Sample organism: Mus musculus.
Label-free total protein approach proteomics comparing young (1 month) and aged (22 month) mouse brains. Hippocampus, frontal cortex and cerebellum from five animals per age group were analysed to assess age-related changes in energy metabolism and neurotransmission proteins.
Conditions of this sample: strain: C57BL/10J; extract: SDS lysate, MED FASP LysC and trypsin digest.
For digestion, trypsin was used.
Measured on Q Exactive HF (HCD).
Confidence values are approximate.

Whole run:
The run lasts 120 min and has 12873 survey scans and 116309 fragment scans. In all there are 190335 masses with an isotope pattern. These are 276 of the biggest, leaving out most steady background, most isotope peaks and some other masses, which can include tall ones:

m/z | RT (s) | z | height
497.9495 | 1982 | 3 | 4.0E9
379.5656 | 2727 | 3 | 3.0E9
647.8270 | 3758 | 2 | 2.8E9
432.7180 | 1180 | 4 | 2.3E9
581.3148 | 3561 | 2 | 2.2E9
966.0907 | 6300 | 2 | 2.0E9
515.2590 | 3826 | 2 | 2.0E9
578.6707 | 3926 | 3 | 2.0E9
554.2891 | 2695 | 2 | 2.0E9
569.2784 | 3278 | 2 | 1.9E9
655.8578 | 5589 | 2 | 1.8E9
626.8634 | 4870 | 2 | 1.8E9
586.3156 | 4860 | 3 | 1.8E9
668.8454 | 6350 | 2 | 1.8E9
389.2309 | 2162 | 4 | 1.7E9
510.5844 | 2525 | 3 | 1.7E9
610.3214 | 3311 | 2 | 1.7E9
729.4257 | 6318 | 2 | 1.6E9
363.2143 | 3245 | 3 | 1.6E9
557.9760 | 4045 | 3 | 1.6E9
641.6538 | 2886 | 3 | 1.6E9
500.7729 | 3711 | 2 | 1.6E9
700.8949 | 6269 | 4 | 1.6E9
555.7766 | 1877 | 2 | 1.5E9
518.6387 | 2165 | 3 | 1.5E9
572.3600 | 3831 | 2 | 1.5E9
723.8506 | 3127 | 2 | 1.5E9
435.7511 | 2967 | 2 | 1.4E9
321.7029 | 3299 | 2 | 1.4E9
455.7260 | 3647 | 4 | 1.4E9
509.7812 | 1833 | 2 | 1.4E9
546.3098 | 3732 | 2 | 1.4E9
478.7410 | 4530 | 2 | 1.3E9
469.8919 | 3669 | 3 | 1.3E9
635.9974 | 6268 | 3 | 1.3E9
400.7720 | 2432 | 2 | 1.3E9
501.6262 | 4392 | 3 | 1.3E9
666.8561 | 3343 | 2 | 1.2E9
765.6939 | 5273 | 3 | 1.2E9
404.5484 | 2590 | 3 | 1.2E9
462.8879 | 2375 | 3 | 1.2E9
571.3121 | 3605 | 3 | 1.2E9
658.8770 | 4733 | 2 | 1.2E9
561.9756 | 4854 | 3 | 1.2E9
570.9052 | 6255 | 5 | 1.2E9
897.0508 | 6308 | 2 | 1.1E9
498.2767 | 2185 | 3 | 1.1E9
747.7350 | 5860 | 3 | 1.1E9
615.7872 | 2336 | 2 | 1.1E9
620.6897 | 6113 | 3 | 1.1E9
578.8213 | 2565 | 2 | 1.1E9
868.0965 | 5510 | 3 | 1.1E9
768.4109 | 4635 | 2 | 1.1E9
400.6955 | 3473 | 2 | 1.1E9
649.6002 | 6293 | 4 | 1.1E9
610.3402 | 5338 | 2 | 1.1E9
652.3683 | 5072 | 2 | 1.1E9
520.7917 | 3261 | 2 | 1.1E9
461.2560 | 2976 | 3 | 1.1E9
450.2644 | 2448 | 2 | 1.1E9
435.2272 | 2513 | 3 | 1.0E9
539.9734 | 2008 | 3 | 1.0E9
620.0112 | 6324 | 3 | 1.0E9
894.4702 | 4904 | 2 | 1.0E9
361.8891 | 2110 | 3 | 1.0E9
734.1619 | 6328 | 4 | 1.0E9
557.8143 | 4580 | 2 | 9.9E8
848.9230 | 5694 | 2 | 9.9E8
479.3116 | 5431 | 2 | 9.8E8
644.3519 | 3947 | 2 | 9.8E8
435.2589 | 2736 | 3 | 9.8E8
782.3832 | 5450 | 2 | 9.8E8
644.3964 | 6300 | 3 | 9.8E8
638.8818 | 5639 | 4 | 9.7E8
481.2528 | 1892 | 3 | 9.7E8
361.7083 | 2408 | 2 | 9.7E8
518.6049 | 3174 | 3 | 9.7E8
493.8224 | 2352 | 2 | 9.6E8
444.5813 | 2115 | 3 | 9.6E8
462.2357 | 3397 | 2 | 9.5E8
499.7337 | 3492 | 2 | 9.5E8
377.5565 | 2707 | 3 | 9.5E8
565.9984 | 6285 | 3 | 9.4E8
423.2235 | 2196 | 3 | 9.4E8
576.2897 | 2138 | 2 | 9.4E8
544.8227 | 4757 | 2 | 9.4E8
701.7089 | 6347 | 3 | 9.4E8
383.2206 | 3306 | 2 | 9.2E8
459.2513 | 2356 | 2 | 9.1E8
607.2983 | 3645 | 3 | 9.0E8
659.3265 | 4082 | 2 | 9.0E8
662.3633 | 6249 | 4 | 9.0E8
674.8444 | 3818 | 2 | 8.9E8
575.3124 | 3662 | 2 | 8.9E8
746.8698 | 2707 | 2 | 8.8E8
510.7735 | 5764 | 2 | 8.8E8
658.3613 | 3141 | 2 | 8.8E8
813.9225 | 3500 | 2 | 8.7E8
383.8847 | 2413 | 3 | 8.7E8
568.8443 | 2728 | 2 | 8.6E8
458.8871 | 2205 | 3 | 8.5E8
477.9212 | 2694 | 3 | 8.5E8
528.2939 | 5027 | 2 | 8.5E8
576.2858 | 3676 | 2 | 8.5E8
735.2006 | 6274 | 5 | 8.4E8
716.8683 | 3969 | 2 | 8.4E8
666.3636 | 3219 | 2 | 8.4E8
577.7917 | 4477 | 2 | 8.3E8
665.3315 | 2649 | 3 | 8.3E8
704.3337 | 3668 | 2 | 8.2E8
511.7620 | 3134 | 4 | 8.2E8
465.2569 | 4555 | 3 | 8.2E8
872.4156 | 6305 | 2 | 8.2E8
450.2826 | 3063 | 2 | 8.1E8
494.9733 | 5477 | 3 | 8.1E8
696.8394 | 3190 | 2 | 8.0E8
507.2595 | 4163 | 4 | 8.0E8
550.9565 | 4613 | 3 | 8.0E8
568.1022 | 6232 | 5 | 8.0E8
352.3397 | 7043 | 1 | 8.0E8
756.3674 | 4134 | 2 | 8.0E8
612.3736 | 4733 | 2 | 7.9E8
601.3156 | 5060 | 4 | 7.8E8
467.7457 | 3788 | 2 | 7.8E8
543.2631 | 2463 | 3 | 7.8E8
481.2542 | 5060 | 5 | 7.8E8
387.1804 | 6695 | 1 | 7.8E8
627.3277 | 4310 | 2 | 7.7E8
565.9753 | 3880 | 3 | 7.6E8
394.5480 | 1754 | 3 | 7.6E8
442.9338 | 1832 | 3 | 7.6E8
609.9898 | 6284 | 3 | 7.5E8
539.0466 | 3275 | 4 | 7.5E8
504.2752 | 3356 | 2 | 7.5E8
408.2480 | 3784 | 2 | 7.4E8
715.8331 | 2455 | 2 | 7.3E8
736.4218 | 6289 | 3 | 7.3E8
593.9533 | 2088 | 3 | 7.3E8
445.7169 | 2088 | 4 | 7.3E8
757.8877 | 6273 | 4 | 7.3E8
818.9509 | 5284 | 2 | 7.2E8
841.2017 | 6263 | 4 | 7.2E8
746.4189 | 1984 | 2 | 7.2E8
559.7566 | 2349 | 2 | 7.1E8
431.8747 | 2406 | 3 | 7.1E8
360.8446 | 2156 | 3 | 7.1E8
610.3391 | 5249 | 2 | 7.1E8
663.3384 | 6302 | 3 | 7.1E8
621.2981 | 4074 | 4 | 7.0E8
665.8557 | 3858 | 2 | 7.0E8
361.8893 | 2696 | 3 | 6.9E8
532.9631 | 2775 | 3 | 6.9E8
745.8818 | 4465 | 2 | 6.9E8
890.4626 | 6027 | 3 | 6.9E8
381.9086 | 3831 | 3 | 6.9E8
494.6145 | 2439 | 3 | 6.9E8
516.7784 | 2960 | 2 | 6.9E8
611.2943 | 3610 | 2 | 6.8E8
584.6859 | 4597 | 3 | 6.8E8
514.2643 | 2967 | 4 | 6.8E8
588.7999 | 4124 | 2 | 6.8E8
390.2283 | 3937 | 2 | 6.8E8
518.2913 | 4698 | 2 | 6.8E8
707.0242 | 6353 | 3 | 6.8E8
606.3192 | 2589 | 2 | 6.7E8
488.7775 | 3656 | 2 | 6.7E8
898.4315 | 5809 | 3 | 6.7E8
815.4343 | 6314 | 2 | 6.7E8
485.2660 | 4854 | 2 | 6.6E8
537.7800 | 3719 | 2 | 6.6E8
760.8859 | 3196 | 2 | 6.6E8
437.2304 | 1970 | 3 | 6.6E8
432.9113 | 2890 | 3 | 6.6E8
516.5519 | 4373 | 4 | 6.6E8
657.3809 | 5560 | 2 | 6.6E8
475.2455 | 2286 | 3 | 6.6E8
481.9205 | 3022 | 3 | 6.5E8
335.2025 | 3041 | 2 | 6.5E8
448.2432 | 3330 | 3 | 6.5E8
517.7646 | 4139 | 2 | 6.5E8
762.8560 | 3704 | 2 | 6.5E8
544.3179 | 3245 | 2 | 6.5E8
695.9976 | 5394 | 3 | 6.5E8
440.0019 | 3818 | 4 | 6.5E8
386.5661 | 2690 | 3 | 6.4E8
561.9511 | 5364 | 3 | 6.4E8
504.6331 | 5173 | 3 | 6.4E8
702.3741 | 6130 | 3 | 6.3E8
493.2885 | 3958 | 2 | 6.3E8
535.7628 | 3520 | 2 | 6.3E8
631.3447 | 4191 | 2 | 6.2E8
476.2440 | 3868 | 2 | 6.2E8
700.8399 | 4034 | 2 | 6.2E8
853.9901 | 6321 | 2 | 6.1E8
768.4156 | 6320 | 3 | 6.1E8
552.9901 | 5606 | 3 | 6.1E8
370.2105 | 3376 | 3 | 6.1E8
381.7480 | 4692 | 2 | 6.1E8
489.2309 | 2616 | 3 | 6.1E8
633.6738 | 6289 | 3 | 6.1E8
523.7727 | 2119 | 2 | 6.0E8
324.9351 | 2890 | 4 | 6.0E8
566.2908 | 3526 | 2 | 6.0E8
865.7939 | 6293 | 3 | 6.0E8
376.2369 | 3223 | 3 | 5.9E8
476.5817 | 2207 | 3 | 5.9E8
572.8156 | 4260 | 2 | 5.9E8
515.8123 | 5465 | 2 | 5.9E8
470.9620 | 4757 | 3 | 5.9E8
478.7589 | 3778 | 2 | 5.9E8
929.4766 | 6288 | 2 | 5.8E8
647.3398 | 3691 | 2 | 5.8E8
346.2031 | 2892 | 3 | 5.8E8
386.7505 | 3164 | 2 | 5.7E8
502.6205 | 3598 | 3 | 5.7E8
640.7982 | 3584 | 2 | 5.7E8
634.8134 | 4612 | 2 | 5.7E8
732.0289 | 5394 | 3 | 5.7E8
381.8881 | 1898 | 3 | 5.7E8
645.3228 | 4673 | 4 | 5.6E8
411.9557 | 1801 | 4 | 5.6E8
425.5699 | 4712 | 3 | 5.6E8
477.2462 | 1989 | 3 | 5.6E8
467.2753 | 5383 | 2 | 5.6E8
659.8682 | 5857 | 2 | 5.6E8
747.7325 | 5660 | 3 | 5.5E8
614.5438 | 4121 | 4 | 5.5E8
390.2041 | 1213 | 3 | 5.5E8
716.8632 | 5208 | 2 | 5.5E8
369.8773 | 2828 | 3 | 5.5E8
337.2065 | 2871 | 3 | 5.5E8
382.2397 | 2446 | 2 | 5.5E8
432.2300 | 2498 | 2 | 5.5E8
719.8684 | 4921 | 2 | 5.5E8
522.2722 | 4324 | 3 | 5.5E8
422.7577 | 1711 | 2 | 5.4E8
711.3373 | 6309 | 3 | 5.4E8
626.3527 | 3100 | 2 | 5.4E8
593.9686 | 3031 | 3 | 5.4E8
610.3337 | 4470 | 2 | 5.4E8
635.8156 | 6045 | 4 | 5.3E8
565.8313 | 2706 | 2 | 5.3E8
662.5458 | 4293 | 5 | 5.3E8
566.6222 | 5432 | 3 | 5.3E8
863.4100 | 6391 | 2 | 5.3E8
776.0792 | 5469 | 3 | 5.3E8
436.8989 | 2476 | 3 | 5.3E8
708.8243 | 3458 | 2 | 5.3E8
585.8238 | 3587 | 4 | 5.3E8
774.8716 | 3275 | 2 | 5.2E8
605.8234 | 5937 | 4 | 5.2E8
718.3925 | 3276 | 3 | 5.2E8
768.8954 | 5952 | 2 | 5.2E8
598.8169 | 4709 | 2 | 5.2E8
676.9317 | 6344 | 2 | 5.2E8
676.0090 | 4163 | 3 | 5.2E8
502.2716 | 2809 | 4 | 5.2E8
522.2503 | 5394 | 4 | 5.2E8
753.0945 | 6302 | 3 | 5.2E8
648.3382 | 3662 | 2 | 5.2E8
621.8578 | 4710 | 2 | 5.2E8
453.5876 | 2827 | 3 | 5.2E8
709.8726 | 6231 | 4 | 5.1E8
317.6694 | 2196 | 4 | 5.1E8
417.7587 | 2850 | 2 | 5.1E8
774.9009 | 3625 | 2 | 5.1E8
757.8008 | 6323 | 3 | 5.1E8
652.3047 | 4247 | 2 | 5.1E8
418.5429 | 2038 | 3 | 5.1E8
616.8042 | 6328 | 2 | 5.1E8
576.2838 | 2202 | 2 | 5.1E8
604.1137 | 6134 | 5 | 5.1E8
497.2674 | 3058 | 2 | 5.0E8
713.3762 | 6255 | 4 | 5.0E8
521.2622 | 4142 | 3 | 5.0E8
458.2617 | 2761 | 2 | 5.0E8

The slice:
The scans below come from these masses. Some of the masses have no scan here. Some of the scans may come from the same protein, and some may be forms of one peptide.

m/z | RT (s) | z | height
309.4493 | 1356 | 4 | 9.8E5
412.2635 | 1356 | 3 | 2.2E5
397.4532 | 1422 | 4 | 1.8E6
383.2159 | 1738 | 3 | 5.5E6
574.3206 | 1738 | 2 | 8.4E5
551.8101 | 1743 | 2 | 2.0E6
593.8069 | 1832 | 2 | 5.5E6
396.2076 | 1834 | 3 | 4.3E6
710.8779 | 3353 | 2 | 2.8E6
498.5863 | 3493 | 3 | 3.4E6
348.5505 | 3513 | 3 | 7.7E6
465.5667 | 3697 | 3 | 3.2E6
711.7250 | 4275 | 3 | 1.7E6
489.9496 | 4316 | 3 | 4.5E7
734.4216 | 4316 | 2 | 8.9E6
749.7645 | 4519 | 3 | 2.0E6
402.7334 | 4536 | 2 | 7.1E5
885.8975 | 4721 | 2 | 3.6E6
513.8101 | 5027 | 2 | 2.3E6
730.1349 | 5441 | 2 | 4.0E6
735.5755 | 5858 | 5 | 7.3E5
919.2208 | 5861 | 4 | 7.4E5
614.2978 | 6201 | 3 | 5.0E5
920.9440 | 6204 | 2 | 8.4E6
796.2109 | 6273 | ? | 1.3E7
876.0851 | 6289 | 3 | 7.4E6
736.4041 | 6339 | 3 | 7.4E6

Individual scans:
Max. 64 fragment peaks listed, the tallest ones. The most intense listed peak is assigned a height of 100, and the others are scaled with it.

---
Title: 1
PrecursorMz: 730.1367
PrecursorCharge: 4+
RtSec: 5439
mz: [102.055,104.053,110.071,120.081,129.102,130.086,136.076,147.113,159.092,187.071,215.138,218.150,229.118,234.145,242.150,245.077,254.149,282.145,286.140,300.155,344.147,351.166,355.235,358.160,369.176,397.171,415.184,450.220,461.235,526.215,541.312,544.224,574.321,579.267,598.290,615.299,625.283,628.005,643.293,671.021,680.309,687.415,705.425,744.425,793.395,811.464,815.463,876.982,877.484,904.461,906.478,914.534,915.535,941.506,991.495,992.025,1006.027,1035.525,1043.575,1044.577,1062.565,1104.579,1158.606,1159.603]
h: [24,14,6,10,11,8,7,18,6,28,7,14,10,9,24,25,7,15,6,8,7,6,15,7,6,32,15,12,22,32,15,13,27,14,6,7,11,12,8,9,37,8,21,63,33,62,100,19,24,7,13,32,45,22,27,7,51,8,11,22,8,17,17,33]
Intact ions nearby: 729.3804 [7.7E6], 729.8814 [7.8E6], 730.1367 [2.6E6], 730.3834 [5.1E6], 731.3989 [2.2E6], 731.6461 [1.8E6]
Annotation: {"102.06": "immonium E", "104.05": "immonium M", "110.07": "immonium H", "120.08": "immonium F", "129.10": "y1-H2O", "130.09": "y1-NH3", "147.11": "y1", "234.15": "y2", "450.22": "y4", "541.31": "b14+++", "579.27": "y5", "628.01": "b16+++", "671.02": "b17+++", "680.31": "y6", "705.43": "b12++", "793.40": "y7", "811.46": "b14++", "876.98": "b15++", "877.48": "b15++ iso1", "906.48": "y8", "941.51": "b16++", "1006.03": "b17++", "1035.53": "y9", "1062.57": "b18++"}
ID: RTIFLLHRITSAPDMEEILTESESK isolated at M+1, very likely

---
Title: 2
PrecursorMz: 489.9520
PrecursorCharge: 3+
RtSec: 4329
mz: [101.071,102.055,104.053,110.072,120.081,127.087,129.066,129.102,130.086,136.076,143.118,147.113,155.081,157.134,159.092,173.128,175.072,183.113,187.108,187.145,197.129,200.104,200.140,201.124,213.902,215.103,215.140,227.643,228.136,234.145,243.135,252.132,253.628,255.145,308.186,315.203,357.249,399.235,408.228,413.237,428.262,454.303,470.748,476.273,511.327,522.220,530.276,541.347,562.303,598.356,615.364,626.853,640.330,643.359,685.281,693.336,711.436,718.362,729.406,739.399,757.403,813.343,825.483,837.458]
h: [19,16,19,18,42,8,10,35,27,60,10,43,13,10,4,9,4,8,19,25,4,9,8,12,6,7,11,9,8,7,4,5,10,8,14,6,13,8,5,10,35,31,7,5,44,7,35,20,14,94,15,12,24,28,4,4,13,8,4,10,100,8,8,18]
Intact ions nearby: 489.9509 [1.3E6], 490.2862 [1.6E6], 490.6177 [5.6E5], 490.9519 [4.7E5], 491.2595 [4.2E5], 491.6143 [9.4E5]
Annotation: {"102.06": "immonium E", "104.05": "immonium M", "127.09": "b2-NH3++", "129.10": "y1-H2O", "130.09": "y1-NH3", "147.11": "y1", "155.08": "internal-GP", "173.13": "internal-IS-CO", "183.11": "internal-IS-H2O", "200.14": "internal-LN-CO", "201.12": "internal-IS", "228.14": "internal-LN", "252.13": "internal-GPP", "357.25": "y3", "399.24": "b3", "454.30": "y4", "470.75": "b8-NH3++", "511.33": "y5", "530.28": "b4", "598.36": "y6", "615.36": "a5", "643.36": "b5", "711.44": "y7", "729.41": "a6", "739.40": "b6-H2O", "757.40": "b6", "825.48": "y8"}
ID: LREMLNISGPPLK, near certain

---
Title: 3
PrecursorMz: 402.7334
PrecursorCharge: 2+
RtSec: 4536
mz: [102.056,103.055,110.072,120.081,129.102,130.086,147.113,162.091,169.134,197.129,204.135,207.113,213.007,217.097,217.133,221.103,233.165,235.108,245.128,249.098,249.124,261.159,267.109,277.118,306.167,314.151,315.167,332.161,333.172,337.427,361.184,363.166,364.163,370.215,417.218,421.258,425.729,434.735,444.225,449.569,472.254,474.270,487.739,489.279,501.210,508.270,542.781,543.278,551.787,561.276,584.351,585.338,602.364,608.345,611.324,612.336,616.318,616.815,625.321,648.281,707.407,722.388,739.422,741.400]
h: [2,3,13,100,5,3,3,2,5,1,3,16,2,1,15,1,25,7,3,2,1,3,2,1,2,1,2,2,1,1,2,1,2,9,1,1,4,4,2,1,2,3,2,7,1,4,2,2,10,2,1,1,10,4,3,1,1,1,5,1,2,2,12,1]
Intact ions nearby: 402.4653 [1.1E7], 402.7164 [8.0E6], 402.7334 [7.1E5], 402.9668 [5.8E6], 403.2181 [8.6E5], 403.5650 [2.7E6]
Annotation: {"129.10": "y1-H2O", "130.09": "y1-NH3", "147.11": "y1", "472.25": "y4-NH3", "489.28": "y4", "584.35": "y5-H2O", "585.34": "y5-NH3", "602.36": "y5"}
ID: TTIDRAK, long shot; alternatively IRTTEGK, long shot
More than one peptide fits the precursor and some of the fragments.

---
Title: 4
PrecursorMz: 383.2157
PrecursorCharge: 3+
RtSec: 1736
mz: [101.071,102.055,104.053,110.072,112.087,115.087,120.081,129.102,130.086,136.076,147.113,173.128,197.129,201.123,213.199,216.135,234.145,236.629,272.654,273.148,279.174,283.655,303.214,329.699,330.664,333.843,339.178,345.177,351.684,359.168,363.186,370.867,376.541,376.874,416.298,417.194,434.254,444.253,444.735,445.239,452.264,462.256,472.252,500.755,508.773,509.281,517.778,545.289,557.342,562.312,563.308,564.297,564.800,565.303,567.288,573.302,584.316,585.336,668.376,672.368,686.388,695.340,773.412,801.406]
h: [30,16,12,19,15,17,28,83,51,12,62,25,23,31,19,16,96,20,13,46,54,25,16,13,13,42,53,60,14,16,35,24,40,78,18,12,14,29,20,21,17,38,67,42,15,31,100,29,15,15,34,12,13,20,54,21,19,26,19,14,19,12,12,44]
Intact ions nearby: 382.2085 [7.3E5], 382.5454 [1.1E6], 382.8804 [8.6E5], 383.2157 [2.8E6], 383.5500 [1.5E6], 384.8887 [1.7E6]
Annotation: {"102.06": "immonium E", "112.09": "immonium R-NH3", "129.10": "y1-H2O", "130.09": "y1-NH3", "147.11": "y1", "173.13": "a2", "201.12": "b2", "216.14": "y2-H2O", "234.15": "y2", "236.63": "b4++", "273.15": "y5-H2O++", "345.18": "y3-H2O", "359.17": "internal-SRD", "363.19": "y3", "444.25": "a4", "462.26": "y4", "472.25": "b4", "508.77": "y9-H2O++", "517.78": "y9++", "545.29": "y5-H2O", "557.34": "a5", "563.31": "y5", "585.34": "b5", "668.38": "b6-H2O", "686.39": "b6"}
ID: LSRDITVESK, near certain

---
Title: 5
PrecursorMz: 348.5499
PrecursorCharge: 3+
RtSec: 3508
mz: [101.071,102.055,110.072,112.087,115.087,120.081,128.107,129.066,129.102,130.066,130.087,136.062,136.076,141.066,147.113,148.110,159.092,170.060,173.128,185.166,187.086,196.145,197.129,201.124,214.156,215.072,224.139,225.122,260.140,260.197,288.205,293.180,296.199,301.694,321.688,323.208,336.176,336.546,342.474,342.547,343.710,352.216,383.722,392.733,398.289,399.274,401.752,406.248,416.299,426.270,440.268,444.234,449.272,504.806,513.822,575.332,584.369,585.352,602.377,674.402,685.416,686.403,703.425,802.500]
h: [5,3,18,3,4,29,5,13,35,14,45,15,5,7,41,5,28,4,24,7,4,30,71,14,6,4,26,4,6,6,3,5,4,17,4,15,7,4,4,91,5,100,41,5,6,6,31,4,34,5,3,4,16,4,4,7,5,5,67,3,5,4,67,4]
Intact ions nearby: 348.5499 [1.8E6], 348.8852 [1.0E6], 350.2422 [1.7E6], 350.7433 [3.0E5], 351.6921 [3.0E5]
Annotation: {"101.07": "a1", "112.09": "immonium R-NH3", "129.10": "y1-H2O", "130.09": "y1-NH3", "147.11": "y1", "159.09": "immonium W", "173.13": "internal-VT-CO", "201.12": "internal-VT", "214.16": "a2", "224.14": "b2-H2O", "225.12": "b2-NH3", "260.20": "y2", "293.18": "y4-NH3++", "301.69": "y4++", "323.21": "b3-H2O", "342.55": "precursor-H2O+++", "352.22": "y5++", "383.72": "b6-H2O++", "392.73": "b6++", "398.29": "y3-H2O", "399.27": "y3-NH3", "401.75": "y6++", "416.30": "y3", "440.27": "b7-H2O++", "444.23": "internal-TWR", "449.27": "b7++", "584.37": "y4-H2O", "585.35": "y4-NH3", "602.38": "y4", "685.42": "y5-H2O", "686.40": "y5-NH3", "703.43": "y5", "802.50": "y6"}
ID: QLVTWRLK, near certain

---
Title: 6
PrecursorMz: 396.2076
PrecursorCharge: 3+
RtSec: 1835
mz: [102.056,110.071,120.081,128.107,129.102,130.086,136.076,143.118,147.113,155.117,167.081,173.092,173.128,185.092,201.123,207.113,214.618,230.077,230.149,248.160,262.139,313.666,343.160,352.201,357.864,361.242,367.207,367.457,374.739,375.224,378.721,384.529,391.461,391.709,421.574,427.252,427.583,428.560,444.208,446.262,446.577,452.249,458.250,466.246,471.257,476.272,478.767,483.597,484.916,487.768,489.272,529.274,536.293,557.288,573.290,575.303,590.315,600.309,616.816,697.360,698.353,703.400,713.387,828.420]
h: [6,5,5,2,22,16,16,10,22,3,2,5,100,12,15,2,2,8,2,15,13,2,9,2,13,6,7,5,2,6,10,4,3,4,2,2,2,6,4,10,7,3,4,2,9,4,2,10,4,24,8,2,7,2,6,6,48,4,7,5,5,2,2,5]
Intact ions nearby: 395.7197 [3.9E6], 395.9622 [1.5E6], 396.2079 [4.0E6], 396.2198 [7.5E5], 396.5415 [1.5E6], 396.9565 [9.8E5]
Annotation: {"102.06": "immonium E", "129.10": "y1-H2O", "130.09": "y1-NH3", "147.11": "y1", "185.09": "a2", "262.14": "y2", "357.86": "y10+++", "375.22": "y3", "446.26": "y4", "452.25": "y8++", "478.77": "y9-H2O++", "487.77": "y9++", "536.29": "y10++", "557.29": "y5-H2O", "575.30": "y5"}
ID: DPARTAEALDK, near certain

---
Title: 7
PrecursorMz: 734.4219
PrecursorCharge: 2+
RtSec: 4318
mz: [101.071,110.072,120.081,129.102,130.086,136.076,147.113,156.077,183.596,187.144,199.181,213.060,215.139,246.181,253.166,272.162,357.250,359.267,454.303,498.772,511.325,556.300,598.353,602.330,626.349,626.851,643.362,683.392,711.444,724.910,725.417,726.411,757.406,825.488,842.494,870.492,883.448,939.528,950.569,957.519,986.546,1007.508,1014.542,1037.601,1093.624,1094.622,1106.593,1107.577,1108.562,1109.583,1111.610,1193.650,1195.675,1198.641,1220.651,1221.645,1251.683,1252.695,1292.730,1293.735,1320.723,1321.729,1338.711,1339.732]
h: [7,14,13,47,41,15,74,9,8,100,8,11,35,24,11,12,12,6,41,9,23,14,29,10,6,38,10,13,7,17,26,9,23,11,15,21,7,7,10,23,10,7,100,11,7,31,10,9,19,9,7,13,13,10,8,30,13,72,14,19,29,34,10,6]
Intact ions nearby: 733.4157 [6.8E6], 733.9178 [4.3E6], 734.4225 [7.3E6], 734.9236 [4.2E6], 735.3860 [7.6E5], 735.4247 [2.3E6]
Same neutral mass as scan 2, at another charge and at about the same time. Recurring here: scan 2's b6, y1, y3, y4, y5, y6, y7 and y8.
Annotation: {"129.10": "y1-H2O", "130.09": "y1-NH3", "147.11": "y1", "253.17": "b2-NH3", "357.25": "y3", "454.30": "y4", "498.77": "b9-H2O++", "511.33": "y5", "556.30": "b10++", "598.35": "y6", "643.36": "b5", "711.44": "y7", "725.42": "precursor-H2O++", "757.41": "b6", "825.49": "y8", "842.49": "a7", "870.49": "b7", "957.52": "b8", "986.55": "a9", "1014.54": "b9", "1111.61": "b10", "1198.64": "y11", "1293.74": "a12", "1321.73": "b12"}
ID: LREMLNISGPPLK, near certain
Likely interfering peptide: TLGTGSFGRVMLVK, charge 2, m/z 733.42; its peaks: b2 215.14, y2 246.18, b3 272.16, y3 359.27, y10 1093.62, b12 1220.65, y12 1251.68

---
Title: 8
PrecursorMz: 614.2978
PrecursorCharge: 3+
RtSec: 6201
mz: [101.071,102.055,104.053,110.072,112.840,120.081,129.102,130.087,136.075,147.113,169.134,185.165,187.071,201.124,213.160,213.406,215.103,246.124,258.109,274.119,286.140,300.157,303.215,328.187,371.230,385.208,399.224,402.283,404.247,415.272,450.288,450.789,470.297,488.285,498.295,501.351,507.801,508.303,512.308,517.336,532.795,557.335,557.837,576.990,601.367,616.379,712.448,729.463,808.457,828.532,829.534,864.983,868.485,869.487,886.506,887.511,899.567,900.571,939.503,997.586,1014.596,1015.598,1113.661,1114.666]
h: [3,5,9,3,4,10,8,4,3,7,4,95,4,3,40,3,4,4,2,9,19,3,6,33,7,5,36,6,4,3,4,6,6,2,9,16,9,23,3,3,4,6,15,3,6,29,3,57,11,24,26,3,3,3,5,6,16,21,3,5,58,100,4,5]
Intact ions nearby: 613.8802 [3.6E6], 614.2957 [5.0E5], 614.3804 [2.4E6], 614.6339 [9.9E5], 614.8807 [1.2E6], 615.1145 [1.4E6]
Annotation: {"101.07": "immonium Q", "102.06": "immonium E", "104.05": "immonium M", "120.08": "immonium F", "129.10": "y1-H2O", "130.09": "y1-NH3", "147.11": "y1", "201.12": "y2-NH3", "246.12": "a2", "274.12": "b2", "404.25": "y4", "517.34": "y5", "808.46": "y8", "939.50": "y9"}
ID: SWIEEQEMGSFLSVAK, very likely

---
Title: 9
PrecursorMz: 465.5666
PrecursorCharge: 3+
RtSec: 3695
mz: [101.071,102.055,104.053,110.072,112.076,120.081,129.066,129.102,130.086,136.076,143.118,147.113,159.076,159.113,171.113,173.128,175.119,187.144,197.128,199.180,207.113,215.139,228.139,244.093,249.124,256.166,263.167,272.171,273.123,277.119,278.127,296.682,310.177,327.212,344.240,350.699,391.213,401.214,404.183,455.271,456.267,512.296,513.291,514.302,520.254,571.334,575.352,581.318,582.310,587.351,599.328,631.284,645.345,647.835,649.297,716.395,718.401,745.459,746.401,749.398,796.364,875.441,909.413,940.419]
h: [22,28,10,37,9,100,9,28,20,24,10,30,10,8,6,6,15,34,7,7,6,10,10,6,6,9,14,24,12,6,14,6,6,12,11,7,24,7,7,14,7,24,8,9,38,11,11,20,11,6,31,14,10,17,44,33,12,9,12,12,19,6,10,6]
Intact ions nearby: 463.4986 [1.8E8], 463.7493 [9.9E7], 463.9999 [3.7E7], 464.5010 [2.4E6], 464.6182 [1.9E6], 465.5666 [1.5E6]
Annotation: {"101.07": "immonium Q", "102.06": "immonium E", "120.08": "immonium F", "143.12": "internal-GL-CO", "171.11": "internal-GL", "175.12": "y1", "228.14": "b4++", "249.12": "internal-FE-CO", "277.12": "internal-FE", "278.13": "y2", "327.21": "b3", "391.21": "y3", "455.27": "b4", "512.30": "b5", "520.25": "y4", "571.33": "a6", "581.32": "b6-H2O", "599.33": "b6", "631.28": "y5-H2O", "649.30": "y5", "718.40": "a7", "746.40": "b7", "796.36": "y6", "875.44": "b8", "940.42": "y8"}
ID: RGLQGSFEELCR, near certain

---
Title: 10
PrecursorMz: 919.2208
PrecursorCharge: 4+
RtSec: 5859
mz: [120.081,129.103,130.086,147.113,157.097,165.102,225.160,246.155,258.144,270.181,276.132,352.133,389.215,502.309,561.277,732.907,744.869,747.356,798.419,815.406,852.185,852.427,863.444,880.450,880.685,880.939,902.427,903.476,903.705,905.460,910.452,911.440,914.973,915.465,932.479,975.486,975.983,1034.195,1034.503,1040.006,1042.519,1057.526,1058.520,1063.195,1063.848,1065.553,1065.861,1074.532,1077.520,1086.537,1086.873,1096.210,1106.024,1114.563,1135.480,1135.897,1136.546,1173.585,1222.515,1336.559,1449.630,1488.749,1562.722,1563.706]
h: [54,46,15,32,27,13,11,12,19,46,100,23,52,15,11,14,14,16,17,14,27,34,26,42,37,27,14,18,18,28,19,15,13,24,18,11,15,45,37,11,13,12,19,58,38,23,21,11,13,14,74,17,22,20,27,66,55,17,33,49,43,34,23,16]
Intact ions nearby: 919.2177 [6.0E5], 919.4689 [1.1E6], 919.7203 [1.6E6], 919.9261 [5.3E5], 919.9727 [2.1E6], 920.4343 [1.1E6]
Annotation: {"120.08": "immonium F", "129.10": "a2", "130.09": "y1-NH3", "147.11": "y1", "157.10": "b2", "258.14": "y2-H2O", "270.18": "b3", "732.91": "b14++", "798.42": "b15++", "975.49": "y17++", "975.98": "y17++ iso1", "1040.01": "y18++", "1086.54": "y29+++"}
ID: GVLFASGQNLARHLMESPANEM[Oxidation]TPTRFAEIIEK, toss-up

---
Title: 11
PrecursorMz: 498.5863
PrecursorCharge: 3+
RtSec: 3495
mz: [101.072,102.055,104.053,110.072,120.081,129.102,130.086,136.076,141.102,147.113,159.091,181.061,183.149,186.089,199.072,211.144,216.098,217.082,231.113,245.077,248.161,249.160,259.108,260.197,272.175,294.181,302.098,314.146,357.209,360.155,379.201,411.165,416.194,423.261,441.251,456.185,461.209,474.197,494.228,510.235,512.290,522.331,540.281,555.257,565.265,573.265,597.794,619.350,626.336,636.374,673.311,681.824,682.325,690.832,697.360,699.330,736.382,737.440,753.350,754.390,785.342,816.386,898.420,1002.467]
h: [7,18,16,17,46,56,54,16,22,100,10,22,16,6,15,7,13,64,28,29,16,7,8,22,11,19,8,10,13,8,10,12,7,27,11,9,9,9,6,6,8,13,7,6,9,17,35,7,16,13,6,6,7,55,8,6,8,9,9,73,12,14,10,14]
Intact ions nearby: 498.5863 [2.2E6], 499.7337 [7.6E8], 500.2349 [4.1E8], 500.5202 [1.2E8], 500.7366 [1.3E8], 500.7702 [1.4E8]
Annotation: {"104.05": "immonium M", "129.10": "y1-H2O", "130.09": "y1-NH3", "147.11": "y1", "159.09": "immonium W", "248.16": "y2", "272.18": "a2", "379.20": "y3", "494.23": "y4", "540.28": "y10++", "565.27": "y5", "597.79": "y11++", "681.82": "y12-H2O++", "682.33": "y12-NH3++", "690.83": "y12++", "753.35": "y7"}
ID: LWDRGLSTADMTK, near certain

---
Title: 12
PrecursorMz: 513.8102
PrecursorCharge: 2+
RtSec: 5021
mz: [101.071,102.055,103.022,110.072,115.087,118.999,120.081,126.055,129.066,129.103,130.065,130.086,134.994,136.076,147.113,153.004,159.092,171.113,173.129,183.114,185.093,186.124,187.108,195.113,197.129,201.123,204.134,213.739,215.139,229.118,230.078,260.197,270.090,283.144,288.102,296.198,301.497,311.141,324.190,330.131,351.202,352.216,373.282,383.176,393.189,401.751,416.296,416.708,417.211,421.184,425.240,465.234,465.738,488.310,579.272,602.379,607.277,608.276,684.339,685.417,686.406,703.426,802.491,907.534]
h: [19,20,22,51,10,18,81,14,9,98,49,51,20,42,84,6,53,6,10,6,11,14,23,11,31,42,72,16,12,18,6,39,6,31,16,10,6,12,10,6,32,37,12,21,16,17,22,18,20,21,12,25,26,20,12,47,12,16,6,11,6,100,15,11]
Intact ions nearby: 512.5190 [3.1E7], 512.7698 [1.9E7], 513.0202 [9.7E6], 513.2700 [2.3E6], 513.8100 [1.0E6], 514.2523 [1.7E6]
Compared with scan 5, the neutral mass is about 17.02 Da lighter. The peaks in common include scan 5's y1, y2, y3, y4, y5, y5++, y6 and y6++.
Annotation: {"101.07": "immonium Q", "129.10": "y1-H2O", "130.09": "y1-NH3", "147.11": "y1", "159.09": "immonium W", "197.13": "a2", "260.20": "y2", "296.20": "a3", "324.19": "b3", "352.22": "y5++", "401.75": "y6++", "416.30": "y3", "425.24": "b4", "602.38": "y4", "685.42": "y5-H2O", "703.43": "y5", "802.49": "y6"}
ID: [Gln->pyro-Glu]-QLVTWRLK, near certain

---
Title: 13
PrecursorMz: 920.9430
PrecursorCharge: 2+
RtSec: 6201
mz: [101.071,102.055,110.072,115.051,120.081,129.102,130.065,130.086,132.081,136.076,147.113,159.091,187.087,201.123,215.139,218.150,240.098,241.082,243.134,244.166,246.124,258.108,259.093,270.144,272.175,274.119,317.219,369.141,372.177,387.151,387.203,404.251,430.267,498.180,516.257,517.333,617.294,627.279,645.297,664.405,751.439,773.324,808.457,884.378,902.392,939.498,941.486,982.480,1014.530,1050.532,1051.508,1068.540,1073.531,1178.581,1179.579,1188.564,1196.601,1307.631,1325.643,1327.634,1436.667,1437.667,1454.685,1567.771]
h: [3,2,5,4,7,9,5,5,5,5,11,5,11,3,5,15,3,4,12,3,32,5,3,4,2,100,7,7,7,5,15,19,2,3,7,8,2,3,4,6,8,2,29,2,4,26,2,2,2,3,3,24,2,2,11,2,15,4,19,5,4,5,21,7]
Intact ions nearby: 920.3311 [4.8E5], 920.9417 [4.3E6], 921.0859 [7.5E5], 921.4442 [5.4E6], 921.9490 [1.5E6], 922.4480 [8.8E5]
The same neutral mass as scan 8, at another charge and at about the same time. Recurring here: scan 8's b2, y1, y4, y5, y8 and y9.
Annotation: {"101.07": "immonium Q", "102.06": "immonium E", "120.08": "immonium F", "129.10": "y1-H2O", "130.09": "y1-NH3", "147.11": "y1", "159.09": "immonium W", "201.12": "y2-NH3", "215.14": "internal-IE-CO", "218.15": "y2", "240.10": "internal-EQ-H2O", "241.08": "internal-EE-H2O", "243.13": "internal-IE", "246.12": "a2", "258.11": "internal-EQ", "259.09": "internal-EE", "274.12": "b2", "317.22": "y3", "369.14": "internal-EEQ-H2O", "372.18": "internal-IEE", "387.15": "internal-EEQ", "387.20": "b3", "404.25": "y4", "517.33": "y5", "627.28": "b5-H2O", "664.41": "y6", "751.44": "y7", "808.46": "y8", "884.38": "b7-H2O", "902.39": "b7", "939.50": "y9", "1050.53": "y10-H2O", "1051.51": "y10-NH3", "1068.54": "y10", "1178.58": "y11-H2O", "1179.58": "y11-NH3", "1196.60": "y11", "1307.63": "y12-H2O", "1325.64": "y12", "1436.67": "y13-H2O", "1437.67": "y13-NH3", "1454.69": "y13", "1567.77": "y14"}
ID: SWIEEQEMGSFLSVAK, near certain

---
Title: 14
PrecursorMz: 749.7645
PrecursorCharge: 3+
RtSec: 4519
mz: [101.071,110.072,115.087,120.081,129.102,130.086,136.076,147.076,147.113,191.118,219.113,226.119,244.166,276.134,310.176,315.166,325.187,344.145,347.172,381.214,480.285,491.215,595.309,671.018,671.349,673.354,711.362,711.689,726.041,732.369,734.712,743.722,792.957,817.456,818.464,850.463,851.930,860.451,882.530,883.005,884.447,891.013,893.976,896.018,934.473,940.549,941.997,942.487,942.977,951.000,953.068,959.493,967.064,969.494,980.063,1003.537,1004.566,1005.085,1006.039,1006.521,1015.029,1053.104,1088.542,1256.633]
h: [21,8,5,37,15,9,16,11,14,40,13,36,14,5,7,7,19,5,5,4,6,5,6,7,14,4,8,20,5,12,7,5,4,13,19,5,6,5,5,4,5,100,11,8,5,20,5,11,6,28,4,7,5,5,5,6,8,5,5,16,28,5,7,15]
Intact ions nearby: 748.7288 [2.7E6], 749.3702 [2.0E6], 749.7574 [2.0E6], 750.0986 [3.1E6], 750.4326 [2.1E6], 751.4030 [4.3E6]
Annotation: {"101.07": "immonium Q", "115.09": "a2", "147.08": "y1", "315.17": "y3", "325.19": "internal-PQV", "792.96": "y16++", "891.01": "y18++", "940.55": "y19++", "967.06": "b20++", "1004.57": "y20++", "1053.10": "y21++"}
ID: AAPQVPVPRGPSAPAPRVAIPAQ, very likely

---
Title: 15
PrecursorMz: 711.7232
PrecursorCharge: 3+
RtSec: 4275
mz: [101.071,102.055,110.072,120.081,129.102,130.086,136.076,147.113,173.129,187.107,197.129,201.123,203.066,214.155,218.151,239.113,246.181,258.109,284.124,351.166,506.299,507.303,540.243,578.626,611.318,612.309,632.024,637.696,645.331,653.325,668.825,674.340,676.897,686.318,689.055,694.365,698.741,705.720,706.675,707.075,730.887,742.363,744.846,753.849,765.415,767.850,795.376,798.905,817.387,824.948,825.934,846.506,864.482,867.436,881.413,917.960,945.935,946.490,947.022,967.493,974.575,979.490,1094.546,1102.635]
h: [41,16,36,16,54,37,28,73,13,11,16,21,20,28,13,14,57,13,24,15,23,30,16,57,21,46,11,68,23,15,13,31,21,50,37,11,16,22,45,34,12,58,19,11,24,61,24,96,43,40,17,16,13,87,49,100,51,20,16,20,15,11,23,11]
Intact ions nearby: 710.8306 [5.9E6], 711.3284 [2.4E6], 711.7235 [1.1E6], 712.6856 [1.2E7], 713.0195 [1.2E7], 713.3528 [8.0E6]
Annotation: {"101.07": "a1", "102.06": "immonium E", "129.10": "y1-H2O", "130.09": "y1-NH3", "147.11": "y1", "214.16": "a2", "705.72": "precursor-H2O+++", "824.95": "y15++", "846.51": "y7", "946.49": "y18++", "974.58": "y8", "1102.64": "y9"}
ID: QLGSVSTGSTLQQSLELTRK, very likely

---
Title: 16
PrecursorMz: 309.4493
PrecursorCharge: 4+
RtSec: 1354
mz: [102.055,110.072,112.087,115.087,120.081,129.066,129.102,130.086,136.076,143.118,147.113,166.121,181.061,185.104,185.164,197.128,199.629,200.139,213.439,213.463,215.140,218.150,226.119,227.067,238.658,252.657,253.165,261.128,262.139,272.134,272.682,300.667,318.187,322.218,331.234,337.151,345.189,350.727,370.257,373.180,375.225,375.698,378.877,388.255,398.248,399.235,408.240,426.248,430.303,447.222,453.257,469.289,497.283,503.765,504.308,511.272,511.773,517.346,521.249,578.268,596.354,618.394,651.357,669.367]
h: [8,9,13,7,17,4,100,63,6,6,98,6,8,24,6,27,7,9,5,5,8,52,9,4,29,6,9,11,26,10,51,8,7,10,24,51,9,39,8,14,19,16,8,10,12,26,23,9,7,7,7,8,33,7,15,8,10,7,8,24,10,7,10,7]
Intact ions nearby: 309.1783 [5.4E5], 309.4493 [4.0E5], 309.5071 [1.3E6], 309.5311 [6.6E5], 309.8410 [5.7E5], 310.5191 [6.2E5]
Annotation: {"110.07": "immonium H", "112.09": "immonium R-NH3", "129.10": "y1-H2O", "130.09": "y1-NH3", "147.11": "y1", "200.14": "y3-NH3++", "252.66": "b4++", "253.17": "b2-NH3", "504.31": "b4", "517.35": "y4", "618.39": "y5"}
ID: IRPHITTLRK, very likely

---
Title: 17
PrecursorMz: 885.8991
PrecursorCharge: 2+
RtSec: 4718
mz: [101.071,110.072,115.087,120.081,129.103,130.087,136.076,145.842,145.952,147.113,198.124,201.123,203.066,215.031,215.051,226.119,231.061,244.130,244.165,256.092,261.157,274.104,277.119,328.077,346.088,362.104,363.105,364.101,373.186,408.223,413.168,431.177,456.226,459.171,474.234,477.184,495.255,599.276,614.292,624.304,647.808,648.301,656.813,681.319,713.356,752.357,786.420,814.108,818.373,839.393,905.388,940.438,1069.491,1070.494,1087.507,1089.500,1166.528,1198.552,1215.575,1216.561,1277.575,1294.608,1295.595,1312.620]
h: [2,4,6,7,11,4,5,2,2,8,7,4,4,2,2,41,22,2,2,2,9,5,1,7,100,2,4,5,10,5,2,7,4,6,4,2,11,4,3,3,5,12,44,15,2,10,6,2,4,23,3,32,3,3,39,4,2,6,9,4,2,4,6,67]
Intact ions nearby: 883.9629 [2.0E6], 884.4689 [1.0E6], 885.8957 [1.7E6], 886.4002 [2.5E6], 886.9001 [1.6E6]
Annotation: {"101.07": "immonium Q", "120.08": "immonium F", "129.10": "y1-H2O", "130.09": "y1-NH3", "147.11": "y1", "198.12": "internal-PQ-CO", "203.07": "a2", "226.12": "internal-PQ", "231.06": "b2", "244.13": "y2-NH3", "256.09": "internal-GES-H2O", "261.16": "y2", "274.10": "internal-GES", "328.08": "b3-H2O", "346.09": "b3", "373.19": "internal-PQF", "408.22": "y3", "431.18": "a4", "459.17": "b4", "474.23": "internal-PQFT", "495.26": "y4", "599.28": "y11-H2O++", "624.30": "y5", "647.81": "y12-H2O++", "648.30": "y12-NH3++", "656.81": "y12++", "681.32": "y6", "713.36": "y13++", "752.36": "y7", "839.39": "y8", "940.44": "y9", "1069.49": "y10-H2O", "1070.49": "y10-NH3", "1087.51": "y10", "1198.55": "y11-NH3", "1215.58": "y11", "1294.61": "y12-H2O", "1295.60": "y12-NH3", "1312.62": "y12"}
ID: DDDLPQFTSAGESFNK, near certain

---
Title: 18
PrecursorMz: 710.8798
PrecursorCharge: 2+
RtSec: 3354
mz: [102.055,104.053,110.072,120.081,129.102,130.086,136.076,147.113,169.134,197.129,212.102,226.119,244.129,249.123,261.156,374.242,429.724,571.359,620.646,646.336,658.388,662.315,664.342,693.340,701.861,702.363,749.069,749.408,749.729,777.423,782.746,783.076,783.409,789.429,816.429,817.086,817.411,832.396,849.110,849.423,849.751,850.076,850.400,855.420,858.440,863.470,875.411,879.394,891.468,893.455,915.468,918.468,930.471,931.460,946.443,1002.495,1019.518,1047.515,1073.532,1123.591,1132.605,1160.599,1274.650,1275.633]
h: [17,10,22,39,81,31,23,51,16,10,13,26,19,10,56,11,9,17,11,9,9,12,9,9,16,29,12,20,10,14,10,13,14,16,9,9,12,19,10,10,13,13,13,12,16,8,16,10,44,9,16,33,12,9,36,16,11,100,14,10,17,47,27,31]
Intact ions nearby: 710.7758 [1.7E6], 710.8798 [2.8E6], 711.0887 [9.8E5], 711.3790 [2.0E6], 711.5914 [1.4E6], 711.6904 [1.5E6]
Annotation: {"102.06": "immonium E", "104.05": "immonium M", "129.10": "y1-H2O", "130.09": "y1-NH3", "147.11": "y1", "244.13": "y2-NH3", "261.16": "y2", "374.24": "y3", "571.36": "b5", "658.39": "b6", "702.36": "precursor-NH3++", "789.43": "b7", "850.40": "y7", "918.47": "b8", "1019.52": "a9", "1047.52": "b9", "1132.61": "a10", "1160.60": "b10", "1274.65": "b11"}
ID: TRSLISMEEINK, near certain

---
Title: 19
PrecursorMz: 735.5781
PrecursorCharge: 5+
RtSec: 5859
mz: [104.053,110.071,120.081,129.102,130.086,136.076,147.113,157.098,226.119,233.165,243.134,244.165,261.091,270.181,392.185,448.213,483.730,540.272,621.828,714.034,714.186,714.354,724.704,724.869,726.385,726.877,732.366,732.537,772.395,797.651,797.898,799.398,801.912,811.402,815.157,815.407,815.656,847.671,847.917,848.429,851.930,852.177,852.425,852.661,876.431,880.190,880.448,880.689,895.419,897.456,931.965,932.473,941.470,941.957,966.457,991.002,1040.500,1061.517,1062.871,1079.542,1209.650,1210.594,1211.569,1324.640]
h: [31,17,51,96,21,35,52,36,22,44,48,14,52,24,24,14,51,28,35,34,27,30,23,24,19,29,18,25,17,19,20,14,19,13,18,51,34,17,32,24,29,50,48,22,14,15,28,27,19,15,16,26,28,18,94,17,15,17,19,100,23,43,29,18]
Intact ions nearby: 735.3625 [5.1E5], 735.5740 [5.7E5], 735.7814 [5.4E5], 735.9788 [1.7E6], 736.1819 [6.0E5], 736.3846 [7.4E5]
Annotation: {"104.05": "immonium M", "110.07": "immonium H", "120.08": "immonium F", "129.10": "a2", "130.09": "y1-NH3", "147.11": "y1", "157.10": "b2", "270.18": "b3", "726.39": "y12++", "847.92": "y14++", "897.46": "b17-H2O++", "931.97": "y16++", "932.47": "y16++ iso1", "1062.87": "y28+++"}
ID: GVLFASGQNLARHLMESPANEM[Oxidation]TPTRFAEIIEK, toss-up

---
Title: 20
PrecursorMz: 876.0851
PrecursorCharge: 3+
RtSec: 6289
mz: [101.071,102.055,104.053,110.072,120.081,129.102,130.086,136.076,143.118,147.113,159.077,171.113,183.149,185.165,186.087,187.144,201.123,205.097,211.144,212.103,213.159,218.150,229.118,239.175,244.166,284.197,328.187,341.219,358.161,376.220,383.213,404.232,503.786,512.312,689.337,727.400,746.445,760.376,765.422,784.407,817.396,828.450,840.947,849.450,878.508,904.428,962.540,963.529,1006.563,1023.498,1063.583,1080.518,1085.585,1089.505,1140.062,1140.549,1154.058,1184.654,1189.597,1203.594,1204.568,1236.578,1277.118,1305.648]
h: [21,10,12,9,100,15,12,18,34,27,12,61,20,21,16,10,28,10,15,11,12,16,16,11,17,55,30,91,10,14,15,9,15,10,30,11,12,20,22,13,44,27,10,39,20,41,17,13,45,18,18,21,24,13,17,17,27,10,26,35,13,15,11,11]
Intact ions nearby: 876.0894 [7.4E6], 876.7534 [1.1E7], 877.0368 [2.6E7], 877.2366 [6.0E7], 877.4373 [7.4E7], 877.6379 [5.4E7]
Annotation: {"104.05": "immonium M", "129.10": "y1-H2O", "130.09": "y1-NH3", "147.11": "y1", "159.08": "b2", "201.12": "y2-NH3", "212.10": "b3-H2O", "218.15": "y2", "376.22": "y4", "746.45": "y8", "849.45": "y9", "962.54": "y10", "1063.58": "y11"}
ID: ASANMDLMRADMGGAATICSAIVSAAK, very likely

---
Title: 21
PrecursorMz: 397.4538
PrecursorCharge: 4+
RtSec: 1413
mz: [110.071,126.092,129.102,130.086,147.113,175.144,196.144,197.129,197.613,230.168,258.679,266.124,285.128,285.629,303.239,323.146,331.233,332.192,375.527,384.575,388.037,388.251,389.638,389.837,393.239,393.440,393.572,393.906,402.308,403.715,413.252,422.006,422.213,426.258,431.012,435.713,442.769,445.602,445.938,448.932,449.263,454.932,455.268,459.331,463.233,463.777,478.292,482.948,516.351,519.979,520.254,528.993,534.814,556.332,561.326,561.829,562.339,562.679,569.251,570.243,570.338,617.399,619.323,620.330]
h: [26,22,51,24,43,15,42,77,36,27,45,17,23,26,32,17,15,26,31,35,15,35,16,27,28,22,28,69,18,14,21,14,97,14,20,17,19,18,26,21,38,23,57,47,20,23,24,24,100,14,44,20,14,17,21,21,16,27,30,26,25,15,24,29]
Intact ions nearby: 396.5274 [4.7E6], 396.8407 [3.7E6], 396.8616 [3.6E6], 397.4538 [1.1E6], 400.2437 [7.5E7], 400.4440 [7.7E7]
Annotation: no ion series assigned
ID: unknown

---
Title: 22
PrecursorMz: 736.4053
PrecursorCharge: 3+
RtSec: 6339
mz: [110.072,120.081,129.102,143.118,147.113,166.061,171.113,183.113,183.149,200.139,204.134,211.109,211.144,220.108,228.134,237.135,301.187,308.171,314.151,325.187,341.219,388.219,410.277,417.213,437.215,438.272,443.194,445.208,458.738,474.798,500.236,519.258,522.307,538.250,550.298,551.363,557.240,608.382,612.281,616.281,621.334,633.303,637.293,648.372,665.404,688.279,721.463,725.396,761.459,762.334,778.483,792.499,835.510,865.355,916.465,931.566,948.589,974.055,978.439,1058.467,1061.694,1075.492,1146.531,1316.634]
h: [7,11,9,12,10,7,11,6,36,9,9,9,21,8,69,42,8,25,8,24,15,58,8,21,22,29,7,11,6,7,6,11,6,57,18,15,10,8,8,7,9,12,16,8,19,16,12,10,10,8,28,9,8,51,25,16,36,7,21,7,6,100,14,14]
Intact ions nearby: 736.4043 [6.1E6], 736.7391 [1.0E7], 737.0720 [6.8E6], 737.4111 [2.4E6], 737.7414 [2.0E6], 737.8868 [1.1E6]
Annotation: {"129.10": "y1-H2O", "143.12": "internal-IG-CO", "147.11": "y1", "171.11": "internal-IG", "183.15": "internal-LP-CO", "200.14": "a2", "204.13": "y2", "211.11": "b2-NH3", "211.14": "internal-LP", "228.13": "b2", "325.19": "internal-NLP", "341.22": "b3", "388.22": "y4", "410.28": "a4", "438.27": "b4", "443.19": "internal-PLCE", "519.26": "y5", "538.25": "y10++", "557.24": "internal-PLCEN", "616.28": "y6-NH3", "633.30": "y6", "648.37": "b6-NH3", "665.40": "b6", "688.28": "internal-PLCENM", "761.46": "b7-NH3", "778.48": "b7", "865.36": "y8", "931.57": "b9-NH3", "948.59": "b9", "978.44": "y9", "1058.47": "y10-NH3", "1075.49": "y10", "1146.53": "y11", "1316.63": "y13"}
ID: LNLPINIIGLAPLCENMPSGK, near certain

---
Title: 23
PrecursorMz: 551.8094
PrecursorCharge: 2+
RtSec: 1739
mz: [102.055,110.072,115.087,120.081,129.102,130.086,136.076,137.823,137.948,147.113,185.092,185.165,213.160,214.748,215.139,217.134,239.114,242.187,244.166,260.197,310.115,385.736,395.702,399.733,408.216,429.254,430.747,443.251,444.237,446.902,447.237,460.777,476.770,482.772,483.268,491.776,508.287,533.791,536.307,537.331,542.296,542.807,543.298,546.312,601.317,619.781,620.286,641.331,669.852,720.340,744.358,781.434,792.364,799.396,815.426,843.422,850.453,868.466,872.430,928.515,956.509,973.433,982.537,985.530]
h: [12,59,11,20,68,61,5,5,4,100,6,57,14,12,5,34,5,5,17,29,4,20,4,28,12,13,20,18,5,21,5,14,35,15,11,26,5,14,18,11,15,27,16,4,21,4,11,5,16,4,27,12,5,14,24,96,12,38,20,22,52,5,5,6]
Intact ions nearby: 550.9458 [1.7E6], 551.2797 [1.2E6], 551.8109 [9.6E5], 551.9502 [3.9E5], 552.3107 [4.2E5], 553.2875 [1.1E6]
Annotation: no ion series assigned
ID: none found

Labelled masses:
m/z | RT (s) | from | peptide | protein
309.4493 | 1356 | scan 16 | IRPHITTLRK | Pum2
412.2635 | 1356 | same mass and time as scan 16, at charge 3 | IRPHITTLRK | Pum2
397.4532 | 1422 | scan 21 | unknown | -
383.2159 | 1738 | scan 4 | LSRDITVESK | Tsnax
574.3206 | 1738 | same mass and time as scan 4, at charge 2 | LSRDITVESK | Tsnax
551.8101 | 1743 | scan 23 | unknown | -
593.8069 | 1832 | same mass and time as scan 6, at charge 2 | DPARTAEALDK | Acsl1
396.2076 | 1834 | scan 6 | DPARTAEALDK | Acsl1
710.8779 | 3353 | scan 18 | TRSLISMEEINK | Tsnax
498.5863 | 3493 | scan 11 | LWDRGLSTADMTK | Lap3
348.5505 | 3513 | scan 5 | QLVTWRLK | Tsnax
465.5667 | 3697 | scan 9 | RGLQGSFEELCR | Acsl1
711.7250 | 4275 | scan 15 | QLGSVSTGSTLQQSLELTRK | Tubgcp2
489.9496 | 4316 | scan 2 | LREMLNISGPPLK | Lap3
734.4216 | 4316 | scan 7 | LREMLNISGPPLK | Lap3
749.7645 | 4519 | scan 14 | AAPQVPVPRGPSAPAPRVAIPAQ | Tubgcp2
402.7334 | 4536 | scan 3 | TTIDRAK (only a guess) | -
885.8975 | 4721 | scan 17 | DDDLPQFTSAGESFNK | Lap3
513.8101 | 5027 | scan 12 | [Gln->pyro-Glu]-QLVTWRLK | Tsnax
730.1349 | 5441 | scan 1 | RTIFLLHRITSAPDMEEILTESESK isolated at M+1 | Tsnax
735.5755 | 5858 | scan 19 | GVLFASGQNLARHLMESPANEM[Oxidation]TPTRFAEIIEK (uncertain) | Lap3, if the peptide is right
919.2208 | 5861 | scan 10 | GVLFASGQNLARHLMESPANEM[Oxidation]TPTRFAEIIEK (uncertain) | Lap3, if the peptide is right
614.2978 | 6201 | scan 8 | SWIEEQEMGSFLSVAK | Lap3
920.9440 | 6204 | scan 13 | SWIEEQEMGSFLSVAK | Lap3
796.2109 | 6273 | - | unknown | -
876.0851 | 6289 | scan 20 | ASANMDLMRADMGGAATICSAIVSAAK | Lap3
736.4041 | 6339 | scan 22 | LNLPINIIGLAPLCENMPSGK | Lap3

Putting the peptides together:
- Scans 1, 4, 5, 12 and 18: 4 peptides of Translin-associated protein X (Tsnax, Q9QZE7). These scans cover residues 59-93, 139-150 and 174-181 of its 290 residues.
- Scans 2, 7, 8, 11, 13, 17, 20 and 22: 6 peptides of Cytosol aminopeptidase (Lap3, Q9CPY7). These scans cover residues 22-34, 46-61, 67-79, 238-253 and 295-342 of its 519 residues. Scans 10 and 19 may belong here too.
- Scans 6 and 9: 2 peptides of Long-chain-fatty-acid--CoA ligase 1 (Acsl1, P41216). These scans cover residues 523-533 and 616-627 of its 699 residues.
- Scans 14 and 15: 2 peptides of Gamma-tubulin complex component 2 (Tubgcp2, Q921G8). These scans cover residues 140-159 and 883-905 of its 905 residues.